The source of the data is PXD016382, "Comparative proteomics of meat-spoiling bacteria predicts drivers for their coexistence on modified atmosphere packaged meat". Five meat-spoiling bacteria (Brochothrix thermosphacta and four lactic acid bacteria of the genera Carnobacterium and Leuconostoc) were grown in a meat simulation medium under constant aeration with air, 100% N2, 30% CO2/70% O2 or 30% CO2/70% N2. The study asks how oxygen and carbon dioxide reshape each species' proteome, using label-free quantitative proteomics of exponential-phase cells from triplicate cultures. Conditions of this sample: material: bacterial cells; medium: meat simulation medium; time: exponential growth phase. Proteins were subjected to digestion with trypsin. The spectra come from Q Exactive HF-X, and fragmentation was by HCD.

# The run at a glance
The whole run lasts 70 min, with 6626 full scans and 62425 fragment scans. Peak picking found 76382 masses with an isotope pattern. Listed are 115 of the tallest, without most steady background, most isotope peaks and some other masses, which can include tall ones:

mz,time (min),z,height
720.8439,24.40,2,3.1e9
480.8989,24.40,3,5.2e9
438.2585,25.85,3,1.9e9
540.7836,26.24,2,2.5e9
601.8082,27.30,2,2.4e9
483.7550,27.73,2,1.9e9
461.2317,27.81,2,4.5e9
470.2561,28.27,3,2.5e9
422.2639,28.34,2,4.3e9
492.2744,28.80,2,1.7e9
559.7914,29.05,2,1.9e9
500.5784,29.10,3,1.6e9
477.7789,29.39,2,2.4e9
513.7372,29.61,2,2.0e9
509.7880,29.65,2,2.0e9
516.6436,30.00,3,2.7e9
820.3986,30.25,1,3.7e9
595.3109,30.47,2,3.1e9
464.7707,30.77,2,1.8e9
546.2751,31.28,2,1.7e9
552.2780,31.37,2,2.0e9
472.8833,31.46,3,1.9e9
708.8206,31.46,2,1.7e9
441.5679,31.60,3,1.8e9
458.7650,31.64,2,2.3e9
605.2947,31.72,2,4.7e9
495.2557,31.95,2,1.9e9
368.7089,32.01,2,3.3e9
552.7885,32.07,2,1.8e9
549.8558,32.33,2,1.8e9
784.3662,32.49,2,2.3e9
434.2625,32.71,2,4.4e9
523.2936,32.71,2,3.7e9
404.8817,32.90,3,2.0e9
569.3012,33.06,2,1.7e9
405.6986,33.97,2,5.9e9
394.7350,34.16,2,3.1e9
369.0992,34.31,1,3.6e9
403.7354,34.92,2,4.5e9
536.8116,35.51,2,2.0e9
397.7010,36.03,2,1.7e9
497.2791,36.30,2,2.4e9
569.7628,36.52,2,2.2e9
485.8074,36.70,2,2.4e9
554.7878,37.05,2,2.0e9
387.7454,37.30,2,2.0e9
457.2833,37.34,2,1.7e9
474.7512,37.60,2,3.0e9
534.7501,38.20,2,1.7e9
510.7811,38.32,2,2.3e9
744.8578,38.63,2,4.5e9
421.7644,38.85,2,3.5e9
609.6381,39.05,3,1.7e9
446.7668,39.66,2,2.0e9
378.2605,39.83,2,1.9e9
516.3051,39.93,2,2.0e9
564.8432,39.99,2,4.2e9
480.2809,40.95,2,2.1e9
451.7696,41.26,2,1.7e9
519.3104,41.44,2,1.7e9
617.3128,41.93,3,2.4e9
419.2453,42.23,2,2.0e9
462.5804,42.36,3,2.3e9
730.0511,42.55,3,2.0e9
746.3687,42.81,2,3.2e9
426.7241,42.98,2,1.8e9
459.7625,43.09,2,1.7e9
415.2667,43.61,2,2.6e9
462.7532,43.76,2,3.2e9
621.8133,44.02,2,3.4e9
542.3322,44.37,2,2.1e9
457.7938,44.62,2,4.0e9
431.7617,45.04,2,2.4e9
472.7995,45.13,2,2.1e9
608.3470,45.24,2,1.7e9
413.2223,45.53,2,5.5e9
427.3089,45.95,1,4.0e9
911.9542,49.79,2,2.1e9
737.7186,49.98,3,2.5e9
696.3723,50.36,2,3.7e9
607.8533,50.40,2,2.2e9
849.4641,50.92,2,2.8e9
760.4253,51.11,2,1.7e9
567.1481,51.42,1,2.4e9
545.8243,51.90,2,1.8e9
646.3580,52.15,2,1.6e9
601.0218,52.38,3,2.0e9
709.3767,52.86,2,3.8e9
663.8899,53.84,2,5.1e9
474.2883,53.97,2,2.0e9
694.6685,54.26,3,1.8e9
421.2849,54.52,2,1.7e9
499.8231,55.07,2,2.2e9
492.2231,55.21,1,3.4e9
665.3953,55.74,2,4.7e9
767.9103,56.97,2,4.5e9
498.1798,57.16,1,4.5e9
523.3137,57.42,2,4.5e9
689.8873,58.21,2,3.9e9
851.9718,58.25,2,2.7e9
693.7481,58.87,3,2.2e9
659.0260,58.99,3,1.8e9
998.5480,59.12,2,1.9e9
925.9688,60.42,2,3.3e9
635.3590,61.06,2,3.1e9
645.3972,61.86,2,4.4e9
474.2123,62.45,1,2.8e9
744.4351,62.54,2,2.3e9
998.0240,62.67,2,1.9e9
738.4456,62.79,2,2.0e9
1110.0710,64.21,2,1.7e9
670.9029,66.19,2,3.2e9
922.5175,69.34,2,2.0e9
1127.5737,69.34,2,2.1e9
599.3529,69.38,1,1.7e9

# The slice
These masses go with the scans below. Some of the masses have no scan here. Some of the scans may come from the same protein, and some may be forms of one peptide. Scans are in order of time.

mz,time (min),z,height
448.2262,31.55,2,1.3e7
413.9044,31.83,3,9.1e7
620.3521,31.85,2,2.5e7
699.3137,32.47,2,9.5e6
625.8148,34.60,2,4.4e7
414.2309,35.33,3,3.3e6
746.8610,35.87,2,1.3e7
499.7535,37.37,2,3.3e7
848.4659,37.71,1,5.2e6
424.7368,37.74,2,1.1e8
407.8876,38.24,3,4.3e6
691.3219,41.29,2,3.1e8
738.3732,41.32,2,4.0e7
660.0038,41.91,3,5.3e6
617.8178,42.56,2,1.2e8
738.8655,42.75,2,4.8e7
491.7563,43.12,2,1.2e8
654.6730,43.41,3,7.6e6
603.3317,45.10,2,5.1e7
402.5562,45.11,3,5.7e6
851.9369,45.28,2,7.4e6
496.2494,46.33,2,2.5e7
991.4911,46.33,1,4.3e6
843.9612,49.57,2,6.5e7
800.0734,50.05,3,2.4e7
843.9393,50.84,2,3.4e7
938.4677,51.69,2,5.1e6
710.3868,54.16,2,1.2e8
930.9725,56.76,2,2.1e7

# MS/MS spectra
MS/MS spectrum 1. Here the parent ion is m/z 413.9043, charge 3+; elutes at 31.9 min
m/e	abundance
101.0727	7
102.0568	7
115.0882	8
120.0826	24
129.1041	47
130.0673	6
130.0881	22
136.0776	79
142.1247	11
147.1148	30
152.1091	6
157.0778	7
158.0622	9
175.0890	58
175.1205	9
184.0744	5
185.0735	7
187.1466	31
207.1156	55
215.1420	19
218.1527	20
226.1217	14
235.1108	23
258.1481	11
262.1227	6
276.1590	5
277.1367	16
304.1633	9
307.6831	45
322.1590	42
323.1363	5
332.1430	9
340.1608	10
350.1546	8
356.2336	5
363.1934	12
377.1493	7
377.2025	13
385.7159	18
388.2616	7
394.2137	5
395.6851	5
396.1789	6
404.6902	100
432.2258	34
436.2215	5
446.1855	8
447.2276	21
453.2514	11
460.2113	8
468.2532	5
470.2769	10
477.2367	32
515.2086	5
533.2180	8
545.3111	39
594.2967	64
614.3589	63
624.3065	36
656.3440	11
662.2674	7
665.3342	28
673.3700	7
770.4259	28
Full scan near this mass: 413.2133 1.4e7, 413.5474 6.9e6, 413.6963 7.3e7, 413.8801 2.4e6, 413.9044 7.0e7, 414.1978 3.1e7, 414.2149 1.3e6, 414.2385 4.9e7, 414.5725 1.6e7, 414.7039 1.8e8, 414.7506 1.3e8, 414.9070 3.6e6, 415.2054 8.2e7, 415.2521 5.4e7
Fragment matches:
101.0727  immonium Q
102.0568  immonium E
175.1205  y1
304.1633  y2
340.1608  b3-NH3
377.2025  y6-NH3 2+
385.7159  y6 2+
432.2258  y3
453.2514  b4-NH3
470.2769  b4
545.3111  y4
656.3440  y5-NH3
673.3700  y5
770.4259  y6
Matches:
1) NNKIPQLQER | 0.99

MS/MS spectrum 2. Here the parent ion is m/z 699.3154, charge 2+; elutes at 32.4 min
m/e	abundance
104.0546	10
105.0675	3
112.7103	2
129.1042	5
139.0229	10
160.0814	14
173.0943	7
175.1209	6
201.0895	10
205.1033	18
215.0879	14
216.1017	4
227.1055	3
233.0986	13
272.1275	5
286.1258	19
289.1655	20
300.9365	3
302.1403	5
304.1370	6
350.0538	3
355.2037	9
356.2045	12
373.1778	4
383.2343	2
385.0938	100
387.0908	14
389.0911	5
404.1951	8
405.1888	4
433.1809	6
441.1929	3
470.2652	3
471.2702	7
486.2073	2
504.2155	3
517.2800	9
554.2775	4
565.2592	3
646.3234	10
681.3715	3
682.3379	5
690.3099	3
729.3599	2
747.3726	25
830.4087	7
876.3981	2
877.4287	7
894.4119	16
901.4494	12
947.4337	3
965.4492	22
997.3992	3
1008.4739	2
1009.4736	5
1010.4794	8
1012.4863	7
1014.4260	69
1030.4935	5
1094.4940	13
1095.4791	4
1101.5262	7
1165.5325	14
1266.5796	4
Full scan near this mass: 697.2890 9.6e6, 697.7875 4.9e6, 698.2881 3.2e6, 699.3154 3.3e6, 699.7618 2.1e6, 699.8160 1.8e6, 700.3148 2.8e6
Fragment matches:
104.0546  immonium M
175.1209  y1
205.1033  a2
215.0879  b2-H2O
233.0986  b2
272.1275  internal AEA
286.1258  b3-H2O
289.1655  y2
302.1403  internal TAE
304.1370  b3
373.1778  internal TAEA
404.1951  y3
405.1888  a4
433.1809  b4
486.2073  b5-H2O
504.2155  b5
517.2800  y4
646.3234  y5
690.3099  precursor-H2O 2+
729.3599  y6-H2O
747.3726  y6
830.4087  y7-CH4SO
876.3981  y7-H2O
894.4119  y7
901.4494  y8-CH4SO
947.4337  y8-H2O
965.4492  y8
1030.4935  y9-CH4SO
1094.4940  y9
1101.5262  y10-CH4SO
1165.5325  y10
1266.5796  y11
Matches:
1) MTAEAM(ox)TELDNR | 0.99

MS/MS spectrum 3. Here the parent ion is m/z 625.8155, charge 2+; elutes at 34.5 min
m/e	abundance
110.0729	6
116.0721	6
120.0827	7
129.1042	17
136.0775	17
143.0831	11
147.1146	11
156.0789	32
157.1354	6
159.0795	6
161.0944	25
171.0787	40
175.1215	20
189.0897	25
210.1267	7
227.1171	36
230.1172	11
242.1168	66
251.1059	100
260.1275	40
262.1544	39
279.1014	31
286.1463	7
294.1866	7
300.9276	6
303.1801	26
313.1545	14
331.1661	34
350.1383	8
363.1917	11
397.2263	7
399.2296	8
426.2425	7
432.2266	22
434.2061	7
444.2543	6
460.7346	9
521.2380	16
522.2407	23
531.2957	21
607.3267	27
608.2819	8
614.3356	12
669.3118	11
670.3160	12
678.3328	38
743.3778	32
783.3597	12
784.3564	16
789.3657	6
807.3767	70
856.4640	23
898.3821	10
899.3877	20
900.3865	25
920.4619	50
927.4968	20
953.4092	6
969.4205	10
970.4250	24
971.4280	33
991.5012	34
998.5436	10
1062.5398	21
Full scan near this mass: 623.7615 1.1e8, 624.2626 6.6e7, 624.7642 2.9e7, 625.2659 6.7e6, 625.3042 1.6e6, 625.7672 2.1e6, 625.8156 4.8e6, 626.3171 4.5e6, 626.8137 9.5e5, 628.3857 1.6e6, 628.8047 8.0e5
Fragment matches:
143.0831  internal AA
159.0795  internal SA
161.0944  a2
171.0787  b2-H2O
175.1215  y1
189.0897  b2
230.1172  internal SAA
242.1168  b3-H2O
260.1275  b3
303.1801  y2
313.1545  b4-H2O
331.1661  b4
426.2425  b5-H2O
432.2266  y3
444.2543  b5
460.7346  y7 2+
531.2957  y4
614.3356  y5-CH4SO
678.3328  y5
743.3778  y6-CH4SO
789.3657  y6-H2O
807.3767  y6
856.4640  y7-CH4SO
920.4619  y7
927.4968  y8-CH4SO
991.5012  y8
998.5436  y9-CH4SO
1062.5398  y9
Matches:
1) TSAALEM(ox)VEQR | 0.99

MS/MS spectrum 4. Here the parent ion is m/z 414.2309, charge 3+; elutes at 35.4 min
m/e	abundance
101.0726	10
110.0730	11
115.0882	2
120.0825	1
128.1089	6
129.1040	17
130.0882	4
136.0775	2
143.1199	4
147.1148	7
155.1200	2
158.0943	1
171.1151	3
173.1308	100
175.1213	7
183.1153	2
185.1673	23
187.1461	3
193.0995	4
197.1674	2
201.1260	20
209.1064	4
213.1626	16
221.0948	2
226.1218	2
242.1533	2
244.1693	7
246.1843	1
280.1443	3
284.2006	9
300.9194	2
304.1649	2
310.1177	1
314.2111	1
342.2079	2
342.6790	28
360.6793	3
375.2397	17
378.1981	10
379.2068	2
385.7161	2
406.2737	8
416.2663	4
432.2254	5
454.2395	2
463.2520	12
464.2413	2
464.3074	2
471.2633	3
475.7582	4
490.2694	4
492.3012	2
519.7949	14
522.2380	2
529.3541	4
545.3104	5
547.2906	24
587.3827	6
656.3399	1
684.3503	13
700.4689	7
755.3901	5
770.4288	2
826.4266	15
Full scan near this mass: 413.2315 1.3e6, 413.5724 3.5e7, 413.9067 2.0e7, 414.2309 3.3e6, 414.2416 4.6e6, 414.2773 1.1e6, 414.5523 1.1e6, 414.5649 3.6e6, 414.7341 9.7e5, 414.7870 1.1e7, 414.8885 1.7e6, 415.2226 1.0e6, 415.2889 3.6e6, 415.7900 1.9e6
Fragment matches:
101.0726  immonium Q
158.0943  y1-NH3
175.1213  y1
304.1649  y2
385.7161  y6 2+
432.2254  y3
454.2395  b4-NH3
471.2633  b4
545.3104  y4
656.3399  y5-NH3
770.4288  y6
Matches:
1) NN(deam)KIPQLQER | 0.45
2) N(deam)NKIPQLQER | 0.30
Localization is not certain.

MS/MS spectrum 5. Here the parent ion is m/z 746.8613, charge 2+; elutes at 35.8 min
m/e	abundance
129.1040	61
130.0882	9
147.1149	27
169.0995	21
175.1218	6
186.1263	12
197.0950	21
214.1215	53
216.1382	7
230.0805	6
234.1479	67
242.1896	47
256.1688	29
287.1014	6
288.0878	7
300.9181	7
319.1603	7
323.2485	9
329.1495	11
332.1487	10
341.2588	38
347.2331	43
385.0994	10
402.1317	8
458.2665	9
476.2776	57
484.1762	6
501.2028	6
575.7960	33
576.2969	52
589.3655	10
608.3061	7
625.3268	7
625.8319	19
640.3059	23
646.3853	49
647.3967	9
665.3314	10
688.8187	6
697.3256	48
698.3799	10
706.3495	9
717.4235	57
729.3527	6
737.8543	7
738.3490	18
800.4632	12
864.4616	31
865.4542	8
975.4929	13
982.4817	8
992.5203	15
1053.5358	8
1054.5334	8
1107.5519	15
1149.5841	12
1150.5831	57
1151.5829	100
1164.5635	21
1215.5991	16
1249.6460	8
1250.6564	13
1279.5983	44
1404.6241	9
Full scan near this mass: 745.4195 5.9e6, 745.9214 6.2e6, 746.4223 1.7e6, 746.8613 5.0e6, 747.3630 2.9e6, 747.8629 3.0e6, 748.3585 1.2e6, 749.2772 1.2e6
Fragment matches:
129.1040  y1-H2O
130.0882  y1-NH3
147.1149  y1
186.1263  a2
197.0950  b2-NH3
214.1215  b2
216.1382  y2-H2O
230.0805  internal NN(deam)
234.1479  y2
287.1014  internal NN(deam)G
288.0878  internal N(deam)GD
329.1495  b3
347.2331  y3
402.1317  internal NN(deam)GD
458.2665  y4-H2O
476.2776  y4
484.1762  b5-NH3
501.2028  b5
589.3655  y5
608.3061  y12-CH4SO 2+
640.3059  y12 2+
646.3853  y6
688.8187  y13-NH3 2+
697.3256  y13 2+
717.4235  y7
737.8543  precursor-H2O 2+
738.3490  precursor-NH3 2+
800.4632  y8-CH4SO
864.4616  y8
975.4929  y9-NH3
992.5203  y9
1107.5519  y10
1164.5635  y11
1215.5991  y12-CH4SO
1279.5983  y12
Matches:
1) VNN(deam)GDQM(ox)AGIELSK | 0.99

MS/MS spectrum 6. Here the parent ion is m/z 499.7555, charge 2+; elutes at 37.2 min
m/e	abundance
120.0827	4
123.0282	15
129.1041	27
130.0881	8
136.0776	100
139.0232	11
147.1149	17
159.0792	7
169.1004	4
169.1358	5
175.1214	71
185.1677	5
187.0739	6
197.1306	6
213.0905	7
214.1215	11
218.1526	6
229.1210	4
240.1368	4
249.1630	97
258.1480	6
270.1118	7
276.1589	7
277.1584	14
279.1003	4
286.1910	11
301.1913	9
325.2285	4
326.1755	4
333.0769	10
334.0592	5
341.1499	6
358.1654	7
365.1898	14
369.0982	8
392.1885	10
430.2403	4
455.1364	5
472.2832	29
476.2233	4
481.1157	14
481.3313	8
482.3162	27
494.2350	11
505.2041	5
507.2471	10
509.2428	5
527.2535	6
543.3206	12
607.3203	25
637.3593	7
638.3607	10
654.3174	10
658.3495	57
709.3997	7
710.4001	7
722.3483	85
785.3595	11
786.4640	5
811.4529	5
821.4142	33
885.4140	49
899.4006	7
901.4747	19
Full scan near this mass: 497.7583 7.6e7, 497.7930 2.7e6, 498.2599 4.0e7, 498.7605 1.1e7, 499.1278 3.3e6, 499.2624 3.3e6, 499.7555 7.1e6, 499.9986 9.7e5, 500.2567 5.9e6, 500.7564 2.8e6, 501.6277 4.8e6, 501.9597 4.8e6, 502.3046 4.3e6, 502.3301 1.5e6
Fragment matches:
129.1041  y1-H2O
130.0881  y1-NH3
136.0776  immonium Y
147.1149  y1
218.1526  y2
229.1210  internal DL
249.1630  a2
277.1584  b2
279.1003  internal YD
301.1913  y3-CH4SO
358.1654  internal DLE
365.1898  y3
392.1885  b3
476.2233  y4-H2O
494.2350  y4
505.2041  internal DLEM(ox)
543.3206  y5-CH4SO
607.3203  y5
658.3495  y6-CH4SO
722.3483  y6
821.4142  y7-CH4SO
885.4140  y7
Matches:
1) IYDLEM(ox)AK | 0.99
Probably co-isolated: VNMFSSADK (2+), giving b2 214.1215, y5 507.2471, y6 654.3174, y7 785.3595, y8 899.4006

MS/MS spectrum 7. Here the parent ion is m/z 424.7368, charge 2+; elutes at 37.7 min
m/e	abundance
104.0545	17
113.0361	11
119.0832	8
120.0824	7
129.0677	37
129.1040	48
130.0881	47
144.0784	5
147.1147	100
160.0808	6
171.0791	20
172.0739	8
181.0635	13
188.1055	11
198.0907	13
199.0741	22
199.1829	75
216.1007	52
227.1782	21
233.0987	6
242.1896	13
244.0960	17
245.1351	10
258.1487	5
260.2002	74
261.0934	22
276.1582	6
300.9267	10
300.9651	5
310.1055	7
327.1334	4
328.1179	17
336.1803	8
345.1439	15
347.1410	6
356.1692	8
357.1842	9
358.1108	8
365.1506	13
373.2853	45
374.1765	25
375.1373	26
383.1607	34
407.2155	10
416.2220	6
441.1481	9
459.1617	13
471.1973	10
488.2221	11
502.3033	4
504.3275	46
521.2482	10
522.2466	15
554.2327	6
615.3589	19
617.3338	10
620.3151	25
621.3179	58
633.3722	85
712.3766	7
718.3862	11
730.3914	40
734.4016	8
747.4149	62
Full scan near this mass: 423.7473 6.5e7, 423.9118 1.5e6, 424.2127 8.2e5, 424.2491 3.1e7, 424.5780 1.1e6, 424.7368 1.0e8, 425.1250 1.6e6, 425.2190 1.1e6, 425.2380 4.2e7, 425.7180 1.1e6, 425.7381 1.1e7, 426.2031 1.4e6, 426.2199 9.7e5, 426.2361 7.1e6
Fragment matches:
104.0545  immonium M
129.1040  y1-H2O
130.0881  y1-NH3
147.1147  y1
188.1055  a2
198.0907  b2-H2O
199.0741  b2-NH3
199.1829  internal LL-CO
216.1007  b2
227.1782  internal LL
233.0987  internal EM-CO
242.1896  y2-H2O
244.0960  internal NE
245.1351  internal ML
260.2002  y2
261.0934  internal EM
327.1334  b3-H2O
328.1179  b3-NH3
345.1439  b3
356.1692  internal EML-H2O
373.2853  y3
374.1765  internal EML
375.1373  internal NEM
416.2220  precursor-NH3 2+
459.1617  b4-NH3
488.2221  internal NEML
504.3275  y4
615.3589  y5-H2O
633.3722  y5
730.3914  y6-NH3
747.4149  y6
Matches:
1) TNEMLLK | 0.99

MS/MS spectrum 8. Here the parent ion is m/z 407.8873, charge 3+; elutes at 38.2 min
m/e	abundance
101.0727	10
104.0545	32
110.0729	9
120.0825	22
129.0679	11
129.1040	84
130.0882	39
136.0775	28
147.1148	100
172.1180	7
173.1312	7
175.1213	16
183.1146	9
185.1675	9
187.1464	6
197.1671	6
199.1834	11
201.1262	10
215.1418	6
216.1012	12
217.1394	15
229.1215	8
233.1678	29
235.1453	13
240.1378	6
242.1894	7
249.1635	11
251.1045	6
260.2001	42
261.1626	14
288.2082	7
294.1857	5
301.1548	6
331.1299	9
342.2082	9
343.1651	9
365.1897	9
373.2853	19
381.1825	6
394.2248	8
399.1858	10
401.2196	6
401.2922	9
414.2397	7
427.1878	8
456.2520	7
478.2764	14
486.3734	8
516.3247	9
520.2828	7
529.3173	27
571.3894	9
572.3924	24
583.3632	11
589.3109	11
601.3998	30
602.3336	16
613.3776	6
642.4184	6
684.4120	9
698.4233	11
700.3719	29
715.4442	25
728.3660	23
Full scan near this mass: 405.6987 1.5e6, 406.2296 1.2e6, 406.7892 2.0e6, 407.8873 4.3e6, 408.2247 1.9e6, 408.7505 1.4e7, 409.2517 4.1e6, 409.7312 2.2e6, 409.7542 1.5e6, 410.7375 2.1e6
Fragment matches:
101.0727  immonium Q
104.0545  immonium M
129.1040  y1-H2O
130.0882  y1-NH3
147.1148  y1
201.1262  y2-NH3
301.1548  b3
365.1897  y3
414.2397  b4
478.2764  y4
589.3109  y5-NH3
613.3776  y6-CH4SO
Matches:
1) GKDIMAQIM(ox)AK | 0.99

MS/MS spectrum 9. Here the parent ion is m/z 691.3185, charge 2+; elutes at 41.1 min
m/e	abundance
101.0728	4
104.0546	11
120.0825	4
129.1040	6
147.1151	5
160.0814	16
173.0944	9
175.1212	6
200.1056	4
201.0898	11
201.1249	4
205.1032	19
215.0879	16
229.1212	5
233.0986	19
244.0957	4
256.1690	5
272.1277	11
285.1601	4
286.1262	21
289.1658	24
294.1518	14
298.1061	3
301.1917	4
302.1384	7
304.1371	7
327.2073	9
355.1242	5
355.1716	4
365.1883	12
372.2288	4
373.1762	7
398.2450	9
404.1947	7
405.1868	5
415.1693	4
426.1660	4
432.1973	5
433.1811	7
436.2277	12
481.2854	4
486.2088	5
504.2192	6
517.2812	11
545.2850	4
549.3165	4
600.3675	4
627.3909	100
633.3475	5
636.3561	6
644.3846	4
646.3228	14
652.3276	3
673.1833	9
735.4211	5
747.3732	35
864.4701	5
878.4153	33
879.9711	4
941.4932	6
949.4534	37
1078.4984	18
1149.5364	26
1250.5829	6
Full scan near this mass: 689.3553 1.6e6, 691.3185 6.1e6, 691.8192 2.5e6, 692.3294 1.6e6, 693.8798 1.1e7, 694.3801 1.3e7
Compared with scan 2, the neutral mass is about 15.99 Da lighter. Recurring here: that scan's b4, b5, y1, y2, y3, y4, y5 and y6. Shifted by that mass: that scan's y7 to 878.4153, y8 to 949.4534, y9 to 1078.4984, y10 to 1149.5364, y11 to 1250.5829.
Fragment matches:
104.0546  immonium M
173.0944  internal TA
175.1212  y1
201.0898  internal AE
201.1249  internal LD-CO
205.1032  a2
215.0879  b2-H2O
229.1212  internal LD
233.0986  b2
272.1277  internal AEA
286.1262  b3-H2O
289.1658  y2
302.1384  internal TAE
304.1371  b3
365.1883  y6-H2O 2+
373.1762  internal TAEA
404.1947  y3
405.1868  a4
415.1693  b4-H2O
433.1811  b4
486.2088  b5-H2O
504.2192  b5
517.2812  y4
646.3228  y5
747.3732  y6
878.4153  y7
949.4534  y8
1078.4984  y9
1149.5364  y10
1250.5829  y11
Matches:
1) MTAEAMTELDNR | 0.99

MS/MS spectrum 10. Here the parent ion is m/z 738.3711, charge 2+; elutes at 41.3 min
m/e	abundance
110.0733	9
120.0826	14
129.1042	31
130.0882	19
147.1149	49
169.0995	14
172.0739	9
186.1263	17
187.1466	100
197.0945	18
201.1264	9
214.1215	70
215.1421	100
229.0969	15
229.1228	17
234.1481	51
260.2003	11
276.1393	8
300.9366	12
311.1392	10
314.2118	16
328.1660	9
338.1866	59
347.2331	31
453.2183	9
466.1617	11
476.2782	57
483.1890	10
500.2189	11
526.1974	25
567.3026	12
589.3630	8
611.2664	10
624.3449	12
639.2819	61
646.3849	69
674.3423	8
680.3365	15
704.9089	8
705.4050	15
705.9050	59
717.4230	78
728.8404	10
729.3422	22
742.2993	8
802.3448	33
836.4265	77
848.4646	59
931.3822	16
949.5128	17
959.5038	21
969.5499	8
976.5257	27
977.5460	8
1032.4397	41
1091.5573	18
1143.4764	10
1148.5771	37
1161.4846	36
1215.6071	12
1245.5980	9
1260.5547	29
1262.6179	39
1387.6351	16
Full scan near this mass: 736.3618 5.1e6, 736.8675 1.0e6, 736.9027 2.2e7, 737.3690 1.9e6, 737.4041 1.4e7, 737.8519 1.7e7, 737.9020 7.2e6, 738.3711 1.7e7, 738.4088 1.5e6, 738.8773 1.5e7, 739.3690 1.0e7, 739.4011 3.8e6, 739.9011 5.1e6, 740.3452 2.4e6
Against scan 5, this peptide measures about 16.98 Da lighter. Shared peaks include that scan's b2, y1, y2, y3, y4, y5, y6 and y7. Moved by the same mass: scan 5's y12 to 1262.6179.
Fragment matches:
129.1042  y1-H2O
130.0882  y1-NH3
147.1149  y1
172.0739  internal NG
186.1263  a2
197.0945  b2-NH3
201.1264  internal LS
214.1215  b2
229.0969  internal NN
234.1481  y2
311.1392  b3-NH3
328.1660  b3
347.2331  y3
476.2782  y4
483.1890  b5-NH3
500.2189  b5
589.3630  y5
646.3849  y6
717.4230  y7
742.2993  b7-NH3
848.4646  y8
959.5038  y9-NH3
976.5257  y9
1091.5573  y10
1148.5771  y11
1245.5980  y12-NH3
1262.6179  y12
Matches:
1) VNNGDQMAGIELSK | 0.99

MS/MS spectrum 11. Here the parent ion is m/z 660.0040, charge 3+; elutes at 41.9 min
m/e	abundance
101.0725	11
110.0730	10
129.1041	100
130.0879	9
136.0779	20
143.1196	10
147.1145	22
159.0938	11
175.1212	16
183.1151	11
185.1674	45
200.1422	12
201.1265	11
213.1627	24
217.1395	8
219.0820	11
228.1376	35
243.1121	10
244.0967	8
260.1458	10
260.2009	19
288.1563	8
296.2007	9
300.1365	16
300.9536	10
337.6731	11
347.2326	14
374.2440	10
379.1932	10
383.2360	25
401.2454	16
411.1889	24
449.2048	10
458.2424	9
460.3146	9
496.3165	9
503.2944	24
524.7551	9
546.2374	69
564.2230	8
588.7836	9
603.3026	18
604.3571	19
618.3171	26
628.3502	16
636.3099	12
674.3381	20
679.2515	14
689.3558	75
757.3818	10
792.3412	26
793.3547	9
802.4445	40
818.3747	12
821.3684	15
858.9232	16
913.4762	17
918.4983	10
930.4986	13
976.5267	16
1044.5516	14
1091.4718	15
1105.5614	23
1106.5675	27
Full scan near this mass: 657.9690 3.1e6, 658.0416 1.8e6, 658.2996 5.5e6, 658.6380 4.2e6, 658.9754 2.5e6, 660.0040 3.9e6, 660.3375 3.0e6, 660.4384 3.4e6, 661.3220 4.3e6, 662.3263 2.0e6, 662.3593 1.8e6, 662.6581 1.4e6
Fragment matches:
101.0725  immonium Q
129.1041  y1-H2O
130.0879  y1-NH3
147.1145  y1
260.2009  y2
337.6731  b6 2+
374.2440  y3
411.1889  b7 2+
503.2944  y4
524.7551  b9 2+
588.7836  b10 2+
603.3026  b5
618.3171  y5
674.3381  b6
689.3558  y6
802.4445  y7
821.3684  b7
913.4762  y8-NH3
930.4986  y8
1044.5516  y9
Matches:
1) M(ox)KNNVAM(ox)LNQLADENIK | 0.99

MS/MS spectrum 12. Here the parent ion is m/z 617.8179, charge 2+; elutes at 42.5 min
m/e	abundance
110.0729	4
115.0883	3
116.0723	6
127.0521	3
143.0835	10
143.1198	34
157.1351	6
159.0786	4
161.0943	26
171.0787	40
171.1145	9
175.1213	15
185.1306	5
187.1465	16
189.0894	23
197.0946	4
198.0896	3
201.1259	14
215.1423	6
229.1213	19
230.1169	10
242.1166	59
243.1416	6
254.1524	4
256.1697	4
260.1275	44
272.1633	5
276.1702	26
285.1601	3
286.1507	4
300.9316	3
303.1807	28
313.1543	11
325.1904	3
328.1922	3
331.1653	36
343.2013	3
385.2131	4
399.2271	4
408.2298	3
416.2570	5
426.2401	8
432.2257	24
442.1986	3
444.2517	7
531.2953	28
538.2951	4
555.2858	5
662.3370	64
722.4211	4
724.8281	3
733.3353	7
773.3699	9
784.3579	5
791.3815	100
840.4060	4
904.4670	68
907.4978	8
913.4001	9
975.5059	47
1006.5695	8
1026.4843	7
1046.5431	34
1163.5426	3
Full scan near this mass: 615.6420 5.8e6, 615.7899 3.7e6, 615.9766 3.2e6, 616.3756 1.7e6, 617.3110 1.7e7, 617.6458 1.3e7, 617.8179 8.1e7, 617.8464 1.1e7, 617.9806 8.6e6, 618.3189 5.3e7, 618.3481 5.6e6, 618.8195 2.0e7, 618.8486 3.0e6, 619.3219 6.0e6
Against scan 3, this peptide measures about 16.00 Da lighter. Shared peaks include scan 3's b2, b3, b4, b5, y1, y2, y3 and y4. Shifted by that mass: that scan's y5 to 662.3370, y6 to 791.3815, y7 to 904.4670, y8 to 975.5059, y9 to 1046.5431.
Fragment matches:
115.0883  internal AA-CO
143.0835  internal AA
157.1351  internal AL-CO
159.0786  internal SA
161.0943  a2
171.0787  b2-H2O
175.1213  y1
185.1306  internal AL
189.0894  b2
201.1259  internal VE-CO
229.1213  internal VE
230.1169  internal SAA
242.1166  b3-H2O
256.1697  internal AAL
260.1275  b3
303.1807  y2
313.1543  b4-H2O
331.1653  b4
343.2013  internal SAAL
385.2131  internal AALE
416.2570  a5
426.2401  b5-H2O
432.2257  y3
444.2517  b5
531.2953  y4
555.2858  b6-H2O
662.3370  y5
773.3699  y6-H2O
791.3815  y6
904.4670  y7
975.5059  y8
1046.5431  y9
Matches:
1) TSAALEMVEQR | 0.99
Probably co-isolated: GITINTSHIEYETDTR (3+), giving b2 171.1145, b3 272.1633, y2 276.1702, y6 784.3579, y7 913.4001, y8 1026.4843, y9 1163.5426

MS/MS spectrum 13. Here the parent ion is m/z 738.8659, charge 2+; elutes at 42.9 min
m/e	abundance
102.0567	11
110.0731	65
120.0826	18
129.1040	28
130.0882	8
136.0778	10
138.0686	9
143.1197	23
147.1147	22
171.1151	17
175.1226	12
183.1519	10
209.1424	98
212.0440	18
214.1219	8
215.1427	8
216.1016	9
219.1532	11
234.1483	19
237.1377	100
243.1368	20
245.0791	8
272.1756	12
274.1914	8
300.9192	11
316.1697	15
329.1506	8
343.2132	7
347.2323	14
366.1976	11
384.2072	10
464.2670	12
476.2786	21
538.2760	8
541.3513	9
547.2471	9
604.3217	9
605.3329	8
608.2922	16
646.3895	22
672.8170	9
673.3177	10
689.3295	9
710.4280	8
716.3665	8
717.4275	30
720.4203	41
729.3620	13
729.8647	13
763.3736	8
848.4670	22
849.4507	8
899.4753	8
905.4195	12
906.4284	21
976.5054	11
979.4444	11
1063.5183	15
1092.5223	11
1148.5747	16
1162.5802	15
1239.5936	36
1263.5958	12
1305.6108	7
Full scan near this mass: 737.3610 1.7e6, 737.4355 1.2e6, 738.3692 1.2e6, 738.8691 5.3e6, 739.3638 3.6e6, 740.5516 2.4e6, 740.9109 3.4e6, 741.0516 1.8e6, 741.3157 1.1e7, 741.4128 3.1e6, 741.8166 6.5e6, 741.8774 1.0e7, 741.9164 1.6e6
Compared with scan 10, this peptide measures about 0.99 Da heavier. The peaks in common include that scan's y1, y2, y3, y4, y6, y7, y8 and y11. Moved by the same mass: that scan's b3 to 329.1506, y12 to 1263.5958.
Fragment matches:
102.0567  immonium E
129.1040  y1-H2O
130.0882  y1-NH3
147.1147  y1
214.1219  b2
234.1483  y2
329.1506  b3
347.2323  y3
476.2786  y4
646.3895  y6
689.3295  y13 2+
717.4275  y7
729.8647  precursor-H2O 2+
848.4670  y8
1148.5747  y11
1263.5958  y12
Matches:
1) VNN(deam)GDQMAGIELSK | 0.98

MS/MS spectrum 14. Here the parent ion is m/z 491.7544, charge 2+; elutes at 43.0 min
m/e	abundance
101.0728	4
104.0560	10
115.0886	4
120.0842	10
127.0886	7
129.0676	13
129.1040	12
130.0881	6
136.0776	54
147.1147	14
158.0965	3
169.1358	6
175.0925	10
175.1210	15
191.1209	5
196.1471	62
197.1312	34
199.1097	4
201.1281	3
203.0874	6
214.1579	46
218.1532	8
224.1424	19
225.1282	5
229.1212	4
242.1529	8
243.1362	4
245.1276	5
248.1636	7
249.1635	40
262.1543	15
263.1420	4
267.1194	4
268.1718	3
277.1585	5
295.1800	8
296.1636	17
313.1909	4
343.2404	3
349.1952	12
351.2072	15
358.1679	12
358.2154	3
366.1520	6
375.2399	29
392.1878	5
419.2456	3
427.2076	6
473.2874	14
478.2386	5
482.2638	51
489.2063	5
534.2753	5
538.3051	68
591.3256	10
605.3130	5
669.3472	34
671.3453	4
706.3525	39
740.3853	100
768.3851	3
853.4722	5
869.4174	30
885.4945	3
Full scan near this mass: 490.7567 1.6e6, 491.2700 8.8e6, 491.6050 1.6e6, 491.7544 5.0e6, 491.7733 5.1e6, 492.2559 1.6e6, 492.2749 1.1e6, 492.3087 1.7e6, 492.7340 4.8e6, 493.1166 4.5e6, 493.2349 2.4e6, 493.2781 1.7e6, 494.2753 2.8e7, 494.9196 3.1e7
Compared with scan 6, the neutral mass is about 16.00 Da lighter. Shared peaks include that scan's b2, b3, y1 and y2. Shifted by that mass: that scan's y3 to 349.1952, y4 to 478.2386, y5 to 591.3256, y6 to 706.3525, y7 to 869.4174.
Fragment matches:
104.0560  immonium M
129.1040  y1-H2O
130.0881  y1-NH3
136.0776  immonium Y
147.1147  y1
201.1281  y2-NH3
218.1532  y2
249.1635  a2
277.1585  b2
296.1636  y5 2+
349.1952  y3
358.1679  internal DLE
392.1878  b3
478.2386  y4
489.2063  internal DLEM
591.3256  y5
706.3525  y6
869.4174  y7
Matches:
1) IYDLEMAK | 0.99
Probably co-isolated: QIAMYLSR (2+), giving y1 175.1210, b2 242.1529, y2 262.1543, b3 313.1909, y3 375.2399, y4 538.3051, y5 669.3472, y6 740.3853, y7 853.4722

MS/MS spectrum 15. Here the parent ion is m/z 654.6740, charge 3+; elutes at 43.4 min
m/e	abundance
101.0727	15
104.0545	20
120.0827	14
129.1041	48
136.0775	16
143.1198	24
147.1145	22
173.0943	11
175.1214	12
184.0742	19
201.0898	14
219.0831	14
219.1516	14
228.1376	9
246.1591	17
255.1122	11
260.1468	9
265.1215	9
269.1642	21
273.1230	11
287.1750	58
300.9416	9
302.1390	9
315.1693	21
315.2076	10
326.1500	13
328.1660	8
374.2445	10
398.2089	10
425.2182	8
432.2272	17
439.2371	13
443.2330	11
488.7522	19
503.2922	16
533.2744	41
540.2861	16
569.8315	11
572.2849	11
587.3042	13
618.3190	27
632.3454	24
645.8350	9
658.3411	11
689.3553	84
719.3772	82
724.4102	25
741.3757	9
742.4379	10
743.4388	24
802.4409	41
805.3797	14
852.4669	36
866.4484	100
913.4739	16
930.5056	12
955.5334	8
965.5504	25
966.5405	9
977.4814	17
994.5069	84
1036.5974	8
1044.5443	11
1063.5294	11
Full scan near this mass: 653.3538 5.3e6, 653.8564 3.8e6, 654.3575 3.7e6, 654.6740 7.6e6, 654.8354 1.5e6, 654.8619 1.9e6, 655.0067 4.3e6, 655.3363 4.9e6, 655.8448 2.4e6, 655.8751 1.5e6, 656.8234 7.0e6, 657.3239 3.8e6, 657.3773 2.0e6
Relative to scan 11, this peptide measures about 15.99 Da lighter. The peaks in common include scan 11's y1, y3, y4, y5, y6, y7, y8 and y9. Shifted by that mass: scan 11's b5 to 587.3042, b6 to 658.3411, b7 to 805.3797.
Fragment matches:
101.0727  immonium Q
104.0545  immonium M
129.1041  y1-H2O
147.1145  y1
260.1468  b2
328.1660  internal NNV
374.2445  y3
503.2922  y4
587.3042  b5
618.3190  y5
658.3411  b6
689.3553  y6
741.3757  b7-CH4SO
802.4409  y7
805.3797  b7
913.4739  y8-NH3
930.5056  y8
1044.5443  y9
Matches:
1) MKNNVAM(ox)LNQLADENIK | 0.99
Probably co-isolated: GSGIQFSVTGEAR (2+), giving y1 175.1214, y2 246.1591, b4 315.1693, y4 432.2272, b5 443.2330, y5 533.2744, y6 632.3454, y7 719.3772, y8 866.4484, y9 994.5069

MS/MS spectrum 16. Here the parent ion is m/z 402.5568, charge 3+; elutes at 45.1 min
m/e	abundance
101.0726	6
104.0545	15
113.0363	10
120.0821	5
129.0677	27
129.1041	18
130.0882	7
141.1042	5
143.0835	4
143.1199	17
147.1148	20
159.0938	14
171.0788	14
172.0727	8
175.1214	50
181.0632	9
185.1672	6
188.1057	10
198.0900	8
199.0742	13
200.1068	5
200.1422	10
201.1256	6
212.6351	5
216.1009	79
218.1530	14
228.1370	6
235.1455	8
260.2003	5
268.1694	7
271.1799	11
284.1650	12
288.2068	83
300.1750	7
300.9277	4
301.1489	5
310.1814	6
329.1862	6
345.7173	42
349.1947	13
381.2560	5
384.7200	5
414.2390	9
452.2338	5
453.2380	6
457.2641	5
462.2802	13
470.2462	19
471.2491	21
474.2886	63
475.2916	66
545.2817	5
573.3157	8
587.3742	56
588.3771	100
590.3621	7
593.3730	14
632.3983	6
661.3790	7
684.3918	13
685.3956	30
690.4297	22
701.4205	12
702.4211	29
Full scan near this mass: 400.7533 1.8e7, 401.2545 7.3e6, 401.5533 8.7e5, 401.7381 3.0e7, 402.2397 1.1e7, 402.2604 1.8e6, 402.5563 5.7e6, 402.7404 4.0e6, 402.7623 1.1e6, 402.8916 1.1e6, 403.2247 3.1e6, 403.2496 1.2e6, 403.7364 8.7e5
Against scan 8, this peptide measures about 15.99 Da lighter. The peaks in common include that scan's b4 and y1. Shifted by that mass: scan 8's y3 to 349.1947, y4 to 462.2802.
Fragment matches:
101.0726  immonium Q
104.0545  immonium M
129.1041  y1-H2O
130.0882  y1-NH3
147.1148  y1
200.1422  y2-H2O
201.1256  y2-NH3
218.1530  y2
349.1947  y3
414.2390  b4
462.2802  y4
545.2817  b5
573.3157  y5-NH3
661.3790  y6
Matches:
1) GKDIMAQIMAK | 0.90

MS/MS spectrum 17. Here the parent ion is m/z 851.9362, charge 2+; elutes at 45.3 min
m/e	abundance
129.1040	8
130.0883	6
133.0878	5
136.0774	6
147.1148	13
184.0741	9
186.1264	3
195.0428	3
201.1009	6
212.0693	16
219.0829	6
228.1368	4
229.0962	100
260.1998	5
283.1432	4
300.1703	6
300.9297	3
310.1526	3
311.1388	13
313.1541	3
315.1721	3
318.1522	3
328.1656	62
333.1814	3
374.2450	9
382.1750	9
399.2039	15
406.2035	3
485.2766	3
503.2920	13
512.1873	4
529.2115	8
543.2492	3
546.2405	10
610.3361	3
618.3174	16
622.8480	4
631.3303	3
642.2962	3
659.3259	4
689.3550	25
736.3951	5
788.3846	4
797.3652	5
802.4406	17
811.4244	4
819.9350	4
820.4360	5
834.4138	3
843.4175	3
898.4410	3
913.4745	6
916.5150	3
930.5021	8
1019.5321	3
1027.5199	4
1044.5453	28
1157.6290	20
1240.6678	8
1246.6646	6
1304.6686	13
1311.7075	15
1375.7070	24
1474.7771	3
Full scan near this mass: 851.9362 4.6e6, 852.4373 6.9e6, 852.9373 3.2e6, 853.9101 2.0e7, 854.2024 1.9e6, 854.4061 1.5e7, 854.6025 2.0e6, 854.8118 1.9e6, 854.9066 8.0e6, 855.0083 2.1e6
Relative to scan 15, the neutral mass is about 259.14 Da lighter. Recurring here: that scan's y1, y3, y4, y5, y6, y7, y8 and y9. Shifted by that mass: scan 15's b5 to 328.1656 (b3 here), b6 to 399.2039 (b4 here), b7 to 546.2405 (b5 here).
Fragment matches:
129.1040  y1-H2O
130.0883  y1-NH3
147.1148  y1
201.1009  a2
212.0693  b2-NH3
219.0829  internal AM(ox)
228.1368  internal LN
229.0962  b2
260.1998  y2
300.1703  a3
310.1526  b3-H2O
311.1388  b3-NH3
318.1522  internal VAM(ox)
328.1656  b3
374.2450  y3
382.1750  b4-NH3
399.2039  b4
485.2766  y4-H2O
503.2920  y4
529.2115  b5-NH3
546.2405  b5
618.3174  y5
631.3303  a6
642.2962  b6-NH3
659.3259  b6
689.3550  y6
802.4406  y7
819.9350  precursor-CH4SO 2+
820.4360  precursor-CH4SO 2+ M+1
843.4175  precursor-NH3 2+
913.4745  y8-NH3
930.5021  y8
1027.5199  y9-NH3
1044.5453  y9
1157.6290  y10
1240.6678  y11-CH4SO
1304.6686  y11
1311.7075  y12-CH4SO
1375.7070  y12
1474.7771  y13
Matches:
1) NNVAM(ox)LNQLADENIK | 0.99

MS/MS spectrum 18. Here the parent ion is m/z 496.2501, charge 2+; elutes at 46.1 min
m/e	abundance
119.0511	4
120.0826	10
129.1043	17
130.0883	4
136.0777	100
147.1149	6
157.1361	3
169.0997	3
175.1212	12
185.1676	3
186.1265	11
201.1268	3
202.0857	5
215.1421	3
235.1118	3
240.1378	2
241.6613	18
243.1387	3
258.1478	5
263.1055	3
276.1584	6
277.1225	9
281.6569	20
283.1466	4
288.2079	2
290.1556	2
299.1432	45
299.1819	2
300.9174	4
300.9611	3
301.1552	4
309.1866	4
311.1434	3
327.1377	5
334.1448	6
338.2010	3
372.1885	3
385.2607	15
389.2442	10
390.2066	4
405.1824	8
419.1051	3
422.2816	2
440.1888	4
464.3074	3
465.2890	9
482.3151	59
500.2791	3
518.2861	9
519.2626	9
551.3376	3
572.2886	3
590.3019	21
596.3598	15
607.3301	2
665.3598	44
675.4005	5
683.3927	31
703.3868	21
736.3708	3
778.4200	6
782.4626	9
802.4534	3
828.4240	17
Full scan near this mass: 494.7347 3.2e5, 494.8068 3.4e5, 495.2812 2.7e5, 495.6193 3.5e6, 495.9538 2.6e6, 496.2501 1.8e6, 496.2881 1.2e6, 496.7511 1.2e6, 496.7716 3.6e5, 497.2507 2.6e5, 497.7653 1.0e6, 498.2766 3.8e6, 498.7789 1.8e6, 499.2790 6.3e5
Fragment matches:
120.0826  immonium F
129.1043  y1-H2O
130.0883  y1-NH3
136.0777  immonium Y
147.1149  y1
258.1478  y2-H2O
276.1584  y2
299.1432  a2
327.1377  b2
389.2442  y3
390.2066  internal FEL
440.1888  internal YFE
500.2791  y4-H2O
518.2861  y4
665.3598  y5
828.4240  y6
Matches:
1) YYFELEK | 0.99
Probably co-isolated: GKDFAAIVSNPPIR (3+), giving y1 175.1212, b2 186.1265, y2 288.2079, b3 301.1552, y3 385.2607, y4 482.3151, b5 519.2626, b6 590.3019, y5 596.3598, y6 683.3927, b7 703.3868, y7 782.4626, b8 802.4534

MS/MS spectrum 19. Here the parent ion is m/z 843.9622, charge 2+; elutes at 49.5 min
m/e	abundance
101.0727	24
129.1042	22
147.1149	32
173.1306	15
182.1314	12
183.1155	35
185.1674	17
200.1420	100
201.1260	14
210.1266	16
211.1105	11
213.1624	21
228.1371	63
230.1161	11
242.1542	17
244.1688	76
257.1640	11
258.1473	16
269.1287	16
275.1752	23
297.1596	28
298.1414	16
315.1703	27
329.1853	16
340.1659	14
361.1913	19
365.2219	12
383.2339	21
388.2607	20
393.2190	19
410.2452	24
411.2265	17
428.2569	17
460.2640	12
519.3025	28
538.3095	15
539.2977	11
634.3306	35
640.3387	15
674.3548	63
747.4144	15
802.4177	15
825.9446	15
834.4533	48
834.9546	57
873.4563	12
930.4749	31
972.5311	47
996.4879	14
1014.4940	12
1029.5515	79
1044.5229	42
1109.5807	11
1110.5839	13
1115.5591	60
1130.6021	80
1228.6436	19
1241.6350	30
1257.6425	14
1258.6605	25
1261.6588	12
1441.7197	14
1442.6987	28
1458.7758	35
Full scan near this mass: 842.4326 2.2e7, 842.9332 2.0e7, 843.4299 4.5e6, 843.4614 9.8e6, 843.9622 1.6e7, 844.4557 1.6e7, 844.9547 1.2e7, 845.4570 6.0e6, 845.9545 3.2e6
Fragment matches:
101.0727  a1
129.1042  y1-H2O
147.1149  y1
173.1306  internal SL-CO
183.1155  internal SL-H2O
200.1420  a2
201.1260  internal SL
210.1266  b2-H2O
211.1105  b2-NH3
228.1371  b2
230.1161  internal QT
242.1542  internal LQ
257.1640  y2-H2O
258.1473  y2-NH3
275.1752  y2
297.1596  b3-H2O
298.1414  b3-NH3
315.1703  b3
329.1853  internal SLQ
388.2607  y3
410.2452  b4-H2O
411.2265  b4-NH3
428.2569  b4
519.3025  y4
538.3095  b5-H2O
634.3306  y5
640.3387  b6-NH3
747.4144  y6
834.4533  precursor-H2O 2+
834.9546  precursor-H2O 2+ M+1
972.5311  y8
1029.5515  y9
1130.6021  y10
1241.6350  y11-NH3
1258.6605  y11
1458.7758  y13
Matches:
1) QVSLQTGPQIDMLQK at M+1 | 0.99

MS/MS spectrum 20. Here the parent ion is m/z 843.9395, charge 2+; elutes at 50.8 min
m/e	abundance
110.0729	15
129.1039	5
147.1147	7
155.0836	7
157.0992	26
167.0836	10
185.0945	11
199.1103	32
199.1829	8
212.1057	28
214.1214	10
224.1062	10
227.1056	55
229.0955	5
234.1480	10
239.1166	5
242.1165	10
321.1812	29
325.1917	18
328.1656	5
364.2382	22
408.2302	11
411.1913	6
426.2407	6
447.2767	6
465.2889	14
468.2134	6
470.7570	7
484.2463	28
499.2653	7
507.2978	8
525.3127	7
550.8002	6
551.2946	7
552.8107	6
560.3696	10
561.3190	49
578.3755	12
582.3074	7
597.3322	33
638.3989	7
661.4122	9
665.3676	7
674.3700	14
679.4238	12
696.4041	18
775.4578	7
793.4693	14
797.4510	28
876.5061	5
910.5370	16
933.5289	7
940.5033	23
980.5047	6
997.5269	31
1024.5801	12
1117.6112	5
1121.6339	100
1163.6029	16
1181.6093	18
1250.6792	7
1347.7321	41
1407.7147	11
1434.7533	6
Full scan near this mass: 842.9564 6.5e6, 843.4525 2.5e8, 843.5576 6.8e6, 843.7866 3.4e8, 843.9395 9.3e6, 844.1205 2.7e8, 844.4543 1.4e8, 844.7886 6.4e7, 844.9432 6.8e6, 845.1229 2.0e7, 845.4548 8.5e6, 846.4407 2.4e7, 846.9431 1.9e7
Relative to scan 17, this peptide measures about 15.99 Da lighter. The peaks in common include that scan's b2, b3 and y1.
Fragment matches:
129.1039  y1-H2O
147.1147  y1
229.0955  b2
328.1656  b3
980.5047  b9-H2O
Matches:
1) NNVAMLNQLADENIK | 0.60

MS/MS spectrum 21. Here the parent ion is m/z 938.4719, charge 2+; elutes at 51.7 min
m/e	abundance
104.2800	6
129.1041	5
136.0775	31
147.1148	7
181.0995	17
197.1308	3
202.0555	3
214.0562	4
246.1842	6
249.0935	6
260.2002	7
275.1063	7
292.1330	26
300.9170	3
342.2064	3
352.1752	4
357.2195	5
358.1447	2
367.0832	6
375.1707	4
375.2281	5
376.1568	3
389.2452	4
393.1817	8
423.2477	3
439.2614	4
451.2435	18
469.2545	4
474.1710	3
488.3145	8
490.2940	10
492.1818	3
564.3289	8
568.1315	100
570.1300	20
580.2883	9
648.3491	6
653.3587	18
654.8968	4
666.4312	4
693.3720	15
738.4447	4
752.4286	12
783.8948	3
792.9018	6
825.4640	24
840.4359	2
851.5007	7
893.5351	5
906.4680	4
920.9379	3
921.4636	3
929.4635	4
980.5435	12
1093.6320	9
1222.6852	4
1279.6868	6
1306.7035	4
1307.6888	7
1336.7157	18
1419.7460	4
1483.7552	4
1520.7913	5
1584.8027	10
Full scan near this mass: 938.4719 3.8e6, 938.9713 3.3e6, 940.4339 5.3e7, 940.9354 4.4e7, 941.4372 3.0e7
Fragment matches:
129.1041  y1-H2O
136.0775  immonium Y
147.1148  y1
260.2002  y2
275.1063  b2-NH3
292.1330  b2
342.2064  internal IEV
375.1707  b3-H2O
376.1568  b3-NH3
389.2452  y3
393.1817  b3
490.2940  y4
653.3587  y5
752.4286  y6
783.8948  y14-H2O 2+
792.9018  y14 2+
851.5007  y7
906.4680  precursor-CH4SO 2+
929.4635  precursor-H2O 2+
980.5435  y8
1093.6320  y9
1279.6868  y11
1336.7157  y12
1419.7460  y13-CH4SO
1483.7552  y13
1584.8027  y14
Matches:
1) YQTM(ox)GGEIEVVYTEIK | 0.99

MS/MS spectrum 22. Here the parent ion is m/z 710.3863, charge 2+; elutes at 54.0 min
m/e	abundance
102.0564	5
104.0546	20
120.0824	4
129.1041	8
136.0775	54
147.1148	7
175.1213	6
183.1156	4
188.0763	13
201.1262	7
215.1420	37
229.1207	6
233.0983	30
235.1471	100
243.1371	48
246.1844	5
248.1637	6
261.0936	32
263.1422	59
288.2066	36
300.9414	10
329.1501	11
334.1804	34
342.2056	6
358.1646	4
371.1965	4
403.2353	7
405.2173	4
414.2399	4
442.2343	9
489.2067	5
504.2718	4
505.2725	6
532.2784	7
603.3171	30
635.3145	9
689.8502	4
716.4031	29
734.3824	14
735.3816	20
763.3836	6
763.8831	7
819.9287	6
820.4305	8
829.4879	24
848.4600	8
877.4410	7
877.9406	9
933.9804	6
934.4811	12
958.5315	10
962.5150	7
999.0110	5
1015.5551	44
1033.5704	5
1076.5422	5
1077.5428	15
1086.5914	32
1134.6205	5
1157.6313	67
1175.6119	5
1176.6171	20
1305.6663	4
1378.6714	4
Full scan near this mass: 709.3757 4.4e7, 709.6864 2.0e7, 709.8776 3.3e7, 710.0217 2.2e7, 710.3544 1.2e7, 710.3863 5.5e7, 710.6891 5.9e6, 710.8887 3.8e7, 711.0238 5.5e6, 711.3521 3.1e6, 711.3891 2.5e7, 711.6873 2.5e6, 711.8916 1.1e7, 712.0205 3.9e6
Fragment matches:
102.0564  immonium E
136.0775  immonium Y
175.1213  y1
201.1262  internal DL-CO
229.1207  internal DL
235.1471  a2
263.1422  b2
288.2066  y2
329.1501  internal AAGE
334.1804  b3
358.1646  internal EDL
371.1965  internal AGEL
403.2353  y3
405.2173  b4
532.2784  y4
603.3171  y5
716.4031  y6
829.4879  y7
958.5315  y8
1015.5551  y9
1086.5914  y10
1157.6313  y11
Matches:
1) YVAAGELIAEDLR | 0.99
Probably co-isolated: IEVDNIVMEEVK (2+), giving y1 147.1148, b2 243.1371, y2 246.1844, b3 342.2056, y4 504.2718, y5 635.3145, y6 734.3824, y9 1076.5422, y10 1175.6119

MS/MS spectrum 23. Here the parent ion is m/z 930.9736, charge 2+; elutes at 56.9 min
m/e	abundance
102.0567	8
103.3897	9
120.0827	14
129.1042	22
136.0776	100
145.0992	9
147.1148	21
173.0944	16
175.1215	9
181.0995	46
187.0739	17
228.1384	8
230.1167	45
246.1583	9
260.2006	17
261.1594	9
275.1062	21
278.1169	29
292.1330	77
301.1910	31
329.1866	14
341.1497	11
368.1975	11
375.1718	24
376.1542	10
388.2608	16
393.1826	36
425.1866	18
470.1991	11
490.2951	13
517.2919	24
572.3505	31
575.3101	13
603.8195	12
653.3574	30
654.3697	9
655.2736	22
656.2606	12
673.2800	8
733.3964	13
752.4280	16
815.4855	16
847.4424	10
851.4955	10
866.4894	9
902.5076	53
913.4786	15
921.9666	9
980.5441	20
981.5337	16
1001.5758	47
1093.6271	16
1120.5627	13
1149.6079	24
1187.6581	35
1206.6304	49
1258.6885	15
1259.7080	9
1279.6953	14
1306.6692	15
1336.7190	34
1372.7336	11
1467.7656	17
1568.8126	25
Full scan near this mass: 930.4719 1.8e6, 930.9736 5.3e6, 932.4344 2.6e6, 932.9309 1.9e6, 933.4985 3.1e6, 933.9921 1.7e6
Fragment matches:
102.0567  immonium E
129.1042  y1-H2O
136.0776  immonium Y
147.1148  y1
260.2006  y2
275.1062  b2-NH3
292.1330  b2
375.1718  b3-H2O
376.1542  b3-NH3
393.1826  b3
490.2951  y4
653.3574  y5
752.4280  y6
851.4955  y7
921.9666  precursor-NH3 2+
980.5441  y8
1093.6271  y9
1279.6953  y11
1336.7190  y12
1467.7656  y13
1568.8126  y14
Matches:
1) YQTMGGEIEVVYTEIK at M+1 | 0.99

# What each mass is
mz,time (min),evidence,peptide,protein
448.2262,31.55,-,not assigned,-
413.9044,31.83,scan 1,NNKIPQLQER,Toxic anion resistance protein (A0AAW9JS43)
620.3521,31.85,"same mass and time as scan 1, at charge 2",NNKIPQLQER,Toxic anion resistance protein (A0AAW9JS43)
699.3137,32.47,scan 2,MTAEAM(ox)TELDNR,Toxic anion resistance protein (A0AAW9JS43)
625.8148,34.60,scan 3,TSAALEM(ox)VEQR,Toxic anion resistance protein (A0AAW9JS43)
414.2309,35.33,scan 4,NN(deam)KIPQLQER (only a guess),"Toxic anion resistance protein (A0AAW9JS43), if the peptide is right"
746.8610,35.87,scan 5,VNN(deam)GDQM(ox)AGIELSK,Toxic anion resistance protein (A0AAW9JS43)
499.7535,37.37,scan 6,IYDLEM(ox)AK,Toxic anion resistance protein (A0AAW9JS43)
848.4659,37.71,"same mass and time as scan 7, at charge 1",TNEMLLK,Toxic anion resistance protein (A0AAW9JS43)
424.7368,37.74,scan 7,TNEMLLK,Toxic anion resistance protein (A0AAW9JS43)
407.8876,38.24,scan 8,GKDIMAQIM(ox)AK,Toxic anion resistance protein (A0AAW9JS43)
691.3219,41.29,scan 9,MTAEAMTELDNR,Toxic anion resistance protein (A0AAW9JS43)
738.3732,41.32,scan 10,VNNGDQMAGIELSK,Toxic anion resistance protein (A0AAW9JS43)
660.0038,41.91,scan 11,M(ox)KNNVAM(ox)LNQLADENIK,Toxic anion resistance protein (A0AAW9JS43)
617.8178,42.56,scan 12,TSAALEMVEQR,Toxic anion resistance protein (A0AAW9JS43)
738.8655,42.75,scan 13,VNN(deam)GDQMAGIELSK,Toxic anion resistance protein (A0AAW9JS43)
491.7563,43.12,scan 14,IYDLEMAK,Toxic anion resistance protein (A0AAW9JS43)
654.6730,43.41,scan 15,MKNNVAM(ox)LNQLADENIK,Toxic anion resistance protein (A0AAW9JS43)
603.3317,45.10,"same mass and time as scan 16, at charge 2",GKDIMAQIMAK,Toxic anion resistance protein (A0AAW9JS43)
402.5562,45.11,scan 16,GKDIMAQIMAK,Toxic anion resistance protein (A0AAW9JS43)
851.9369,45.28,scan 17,NNVAM(ox)LNQLADENIK,Toxic anion resistance protein (A0AAW9JS43)
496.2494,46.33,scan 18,YYFELEK,Toxic anion resistance protein (A0AAW9JS43)
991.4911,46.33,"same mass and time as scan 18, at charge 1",YYFELEK,Toxic anion resistance protein (A0AAW9JS43)
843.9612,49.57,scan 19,QVSLQTGPQIDMLQK at M+1,Toxic anion resistance protein (A0AAW9JS43)
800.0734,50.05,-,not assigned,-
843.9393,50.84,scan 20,NNVAMLNQLADENIK (uncertain),"Toxic anion resistance protein (A0AAW9JS43), if the peptide is right"
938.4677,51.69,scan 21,YQTM(ox)GGEIEVVYTEIK,Toxic anion resistance protein (A0AAW9JS43)
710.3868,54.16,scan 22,YVAAGELIAEDLR,Toxic anion resistance protein (A0AAW9JS43)
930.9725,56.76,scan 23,YQTMGGEIEVVYTEIK at M+1,Toxic anion resistance protein (A0AAW9JS43)

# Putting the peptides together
- Scans 1, 2, 3, 5, 6, 7, 8, 9, 10, 11, 12, 13, 14, 15, 16, 17, 18, 19, 21, 22 and 23: 13 peptides of Toxic anion resistance protein (RAK27_13155, A0AAW9JS43). These scans cover residues 116-142, 148-242 and 277-295 of its 367 residues. Scans 4 and 20 may belong here too.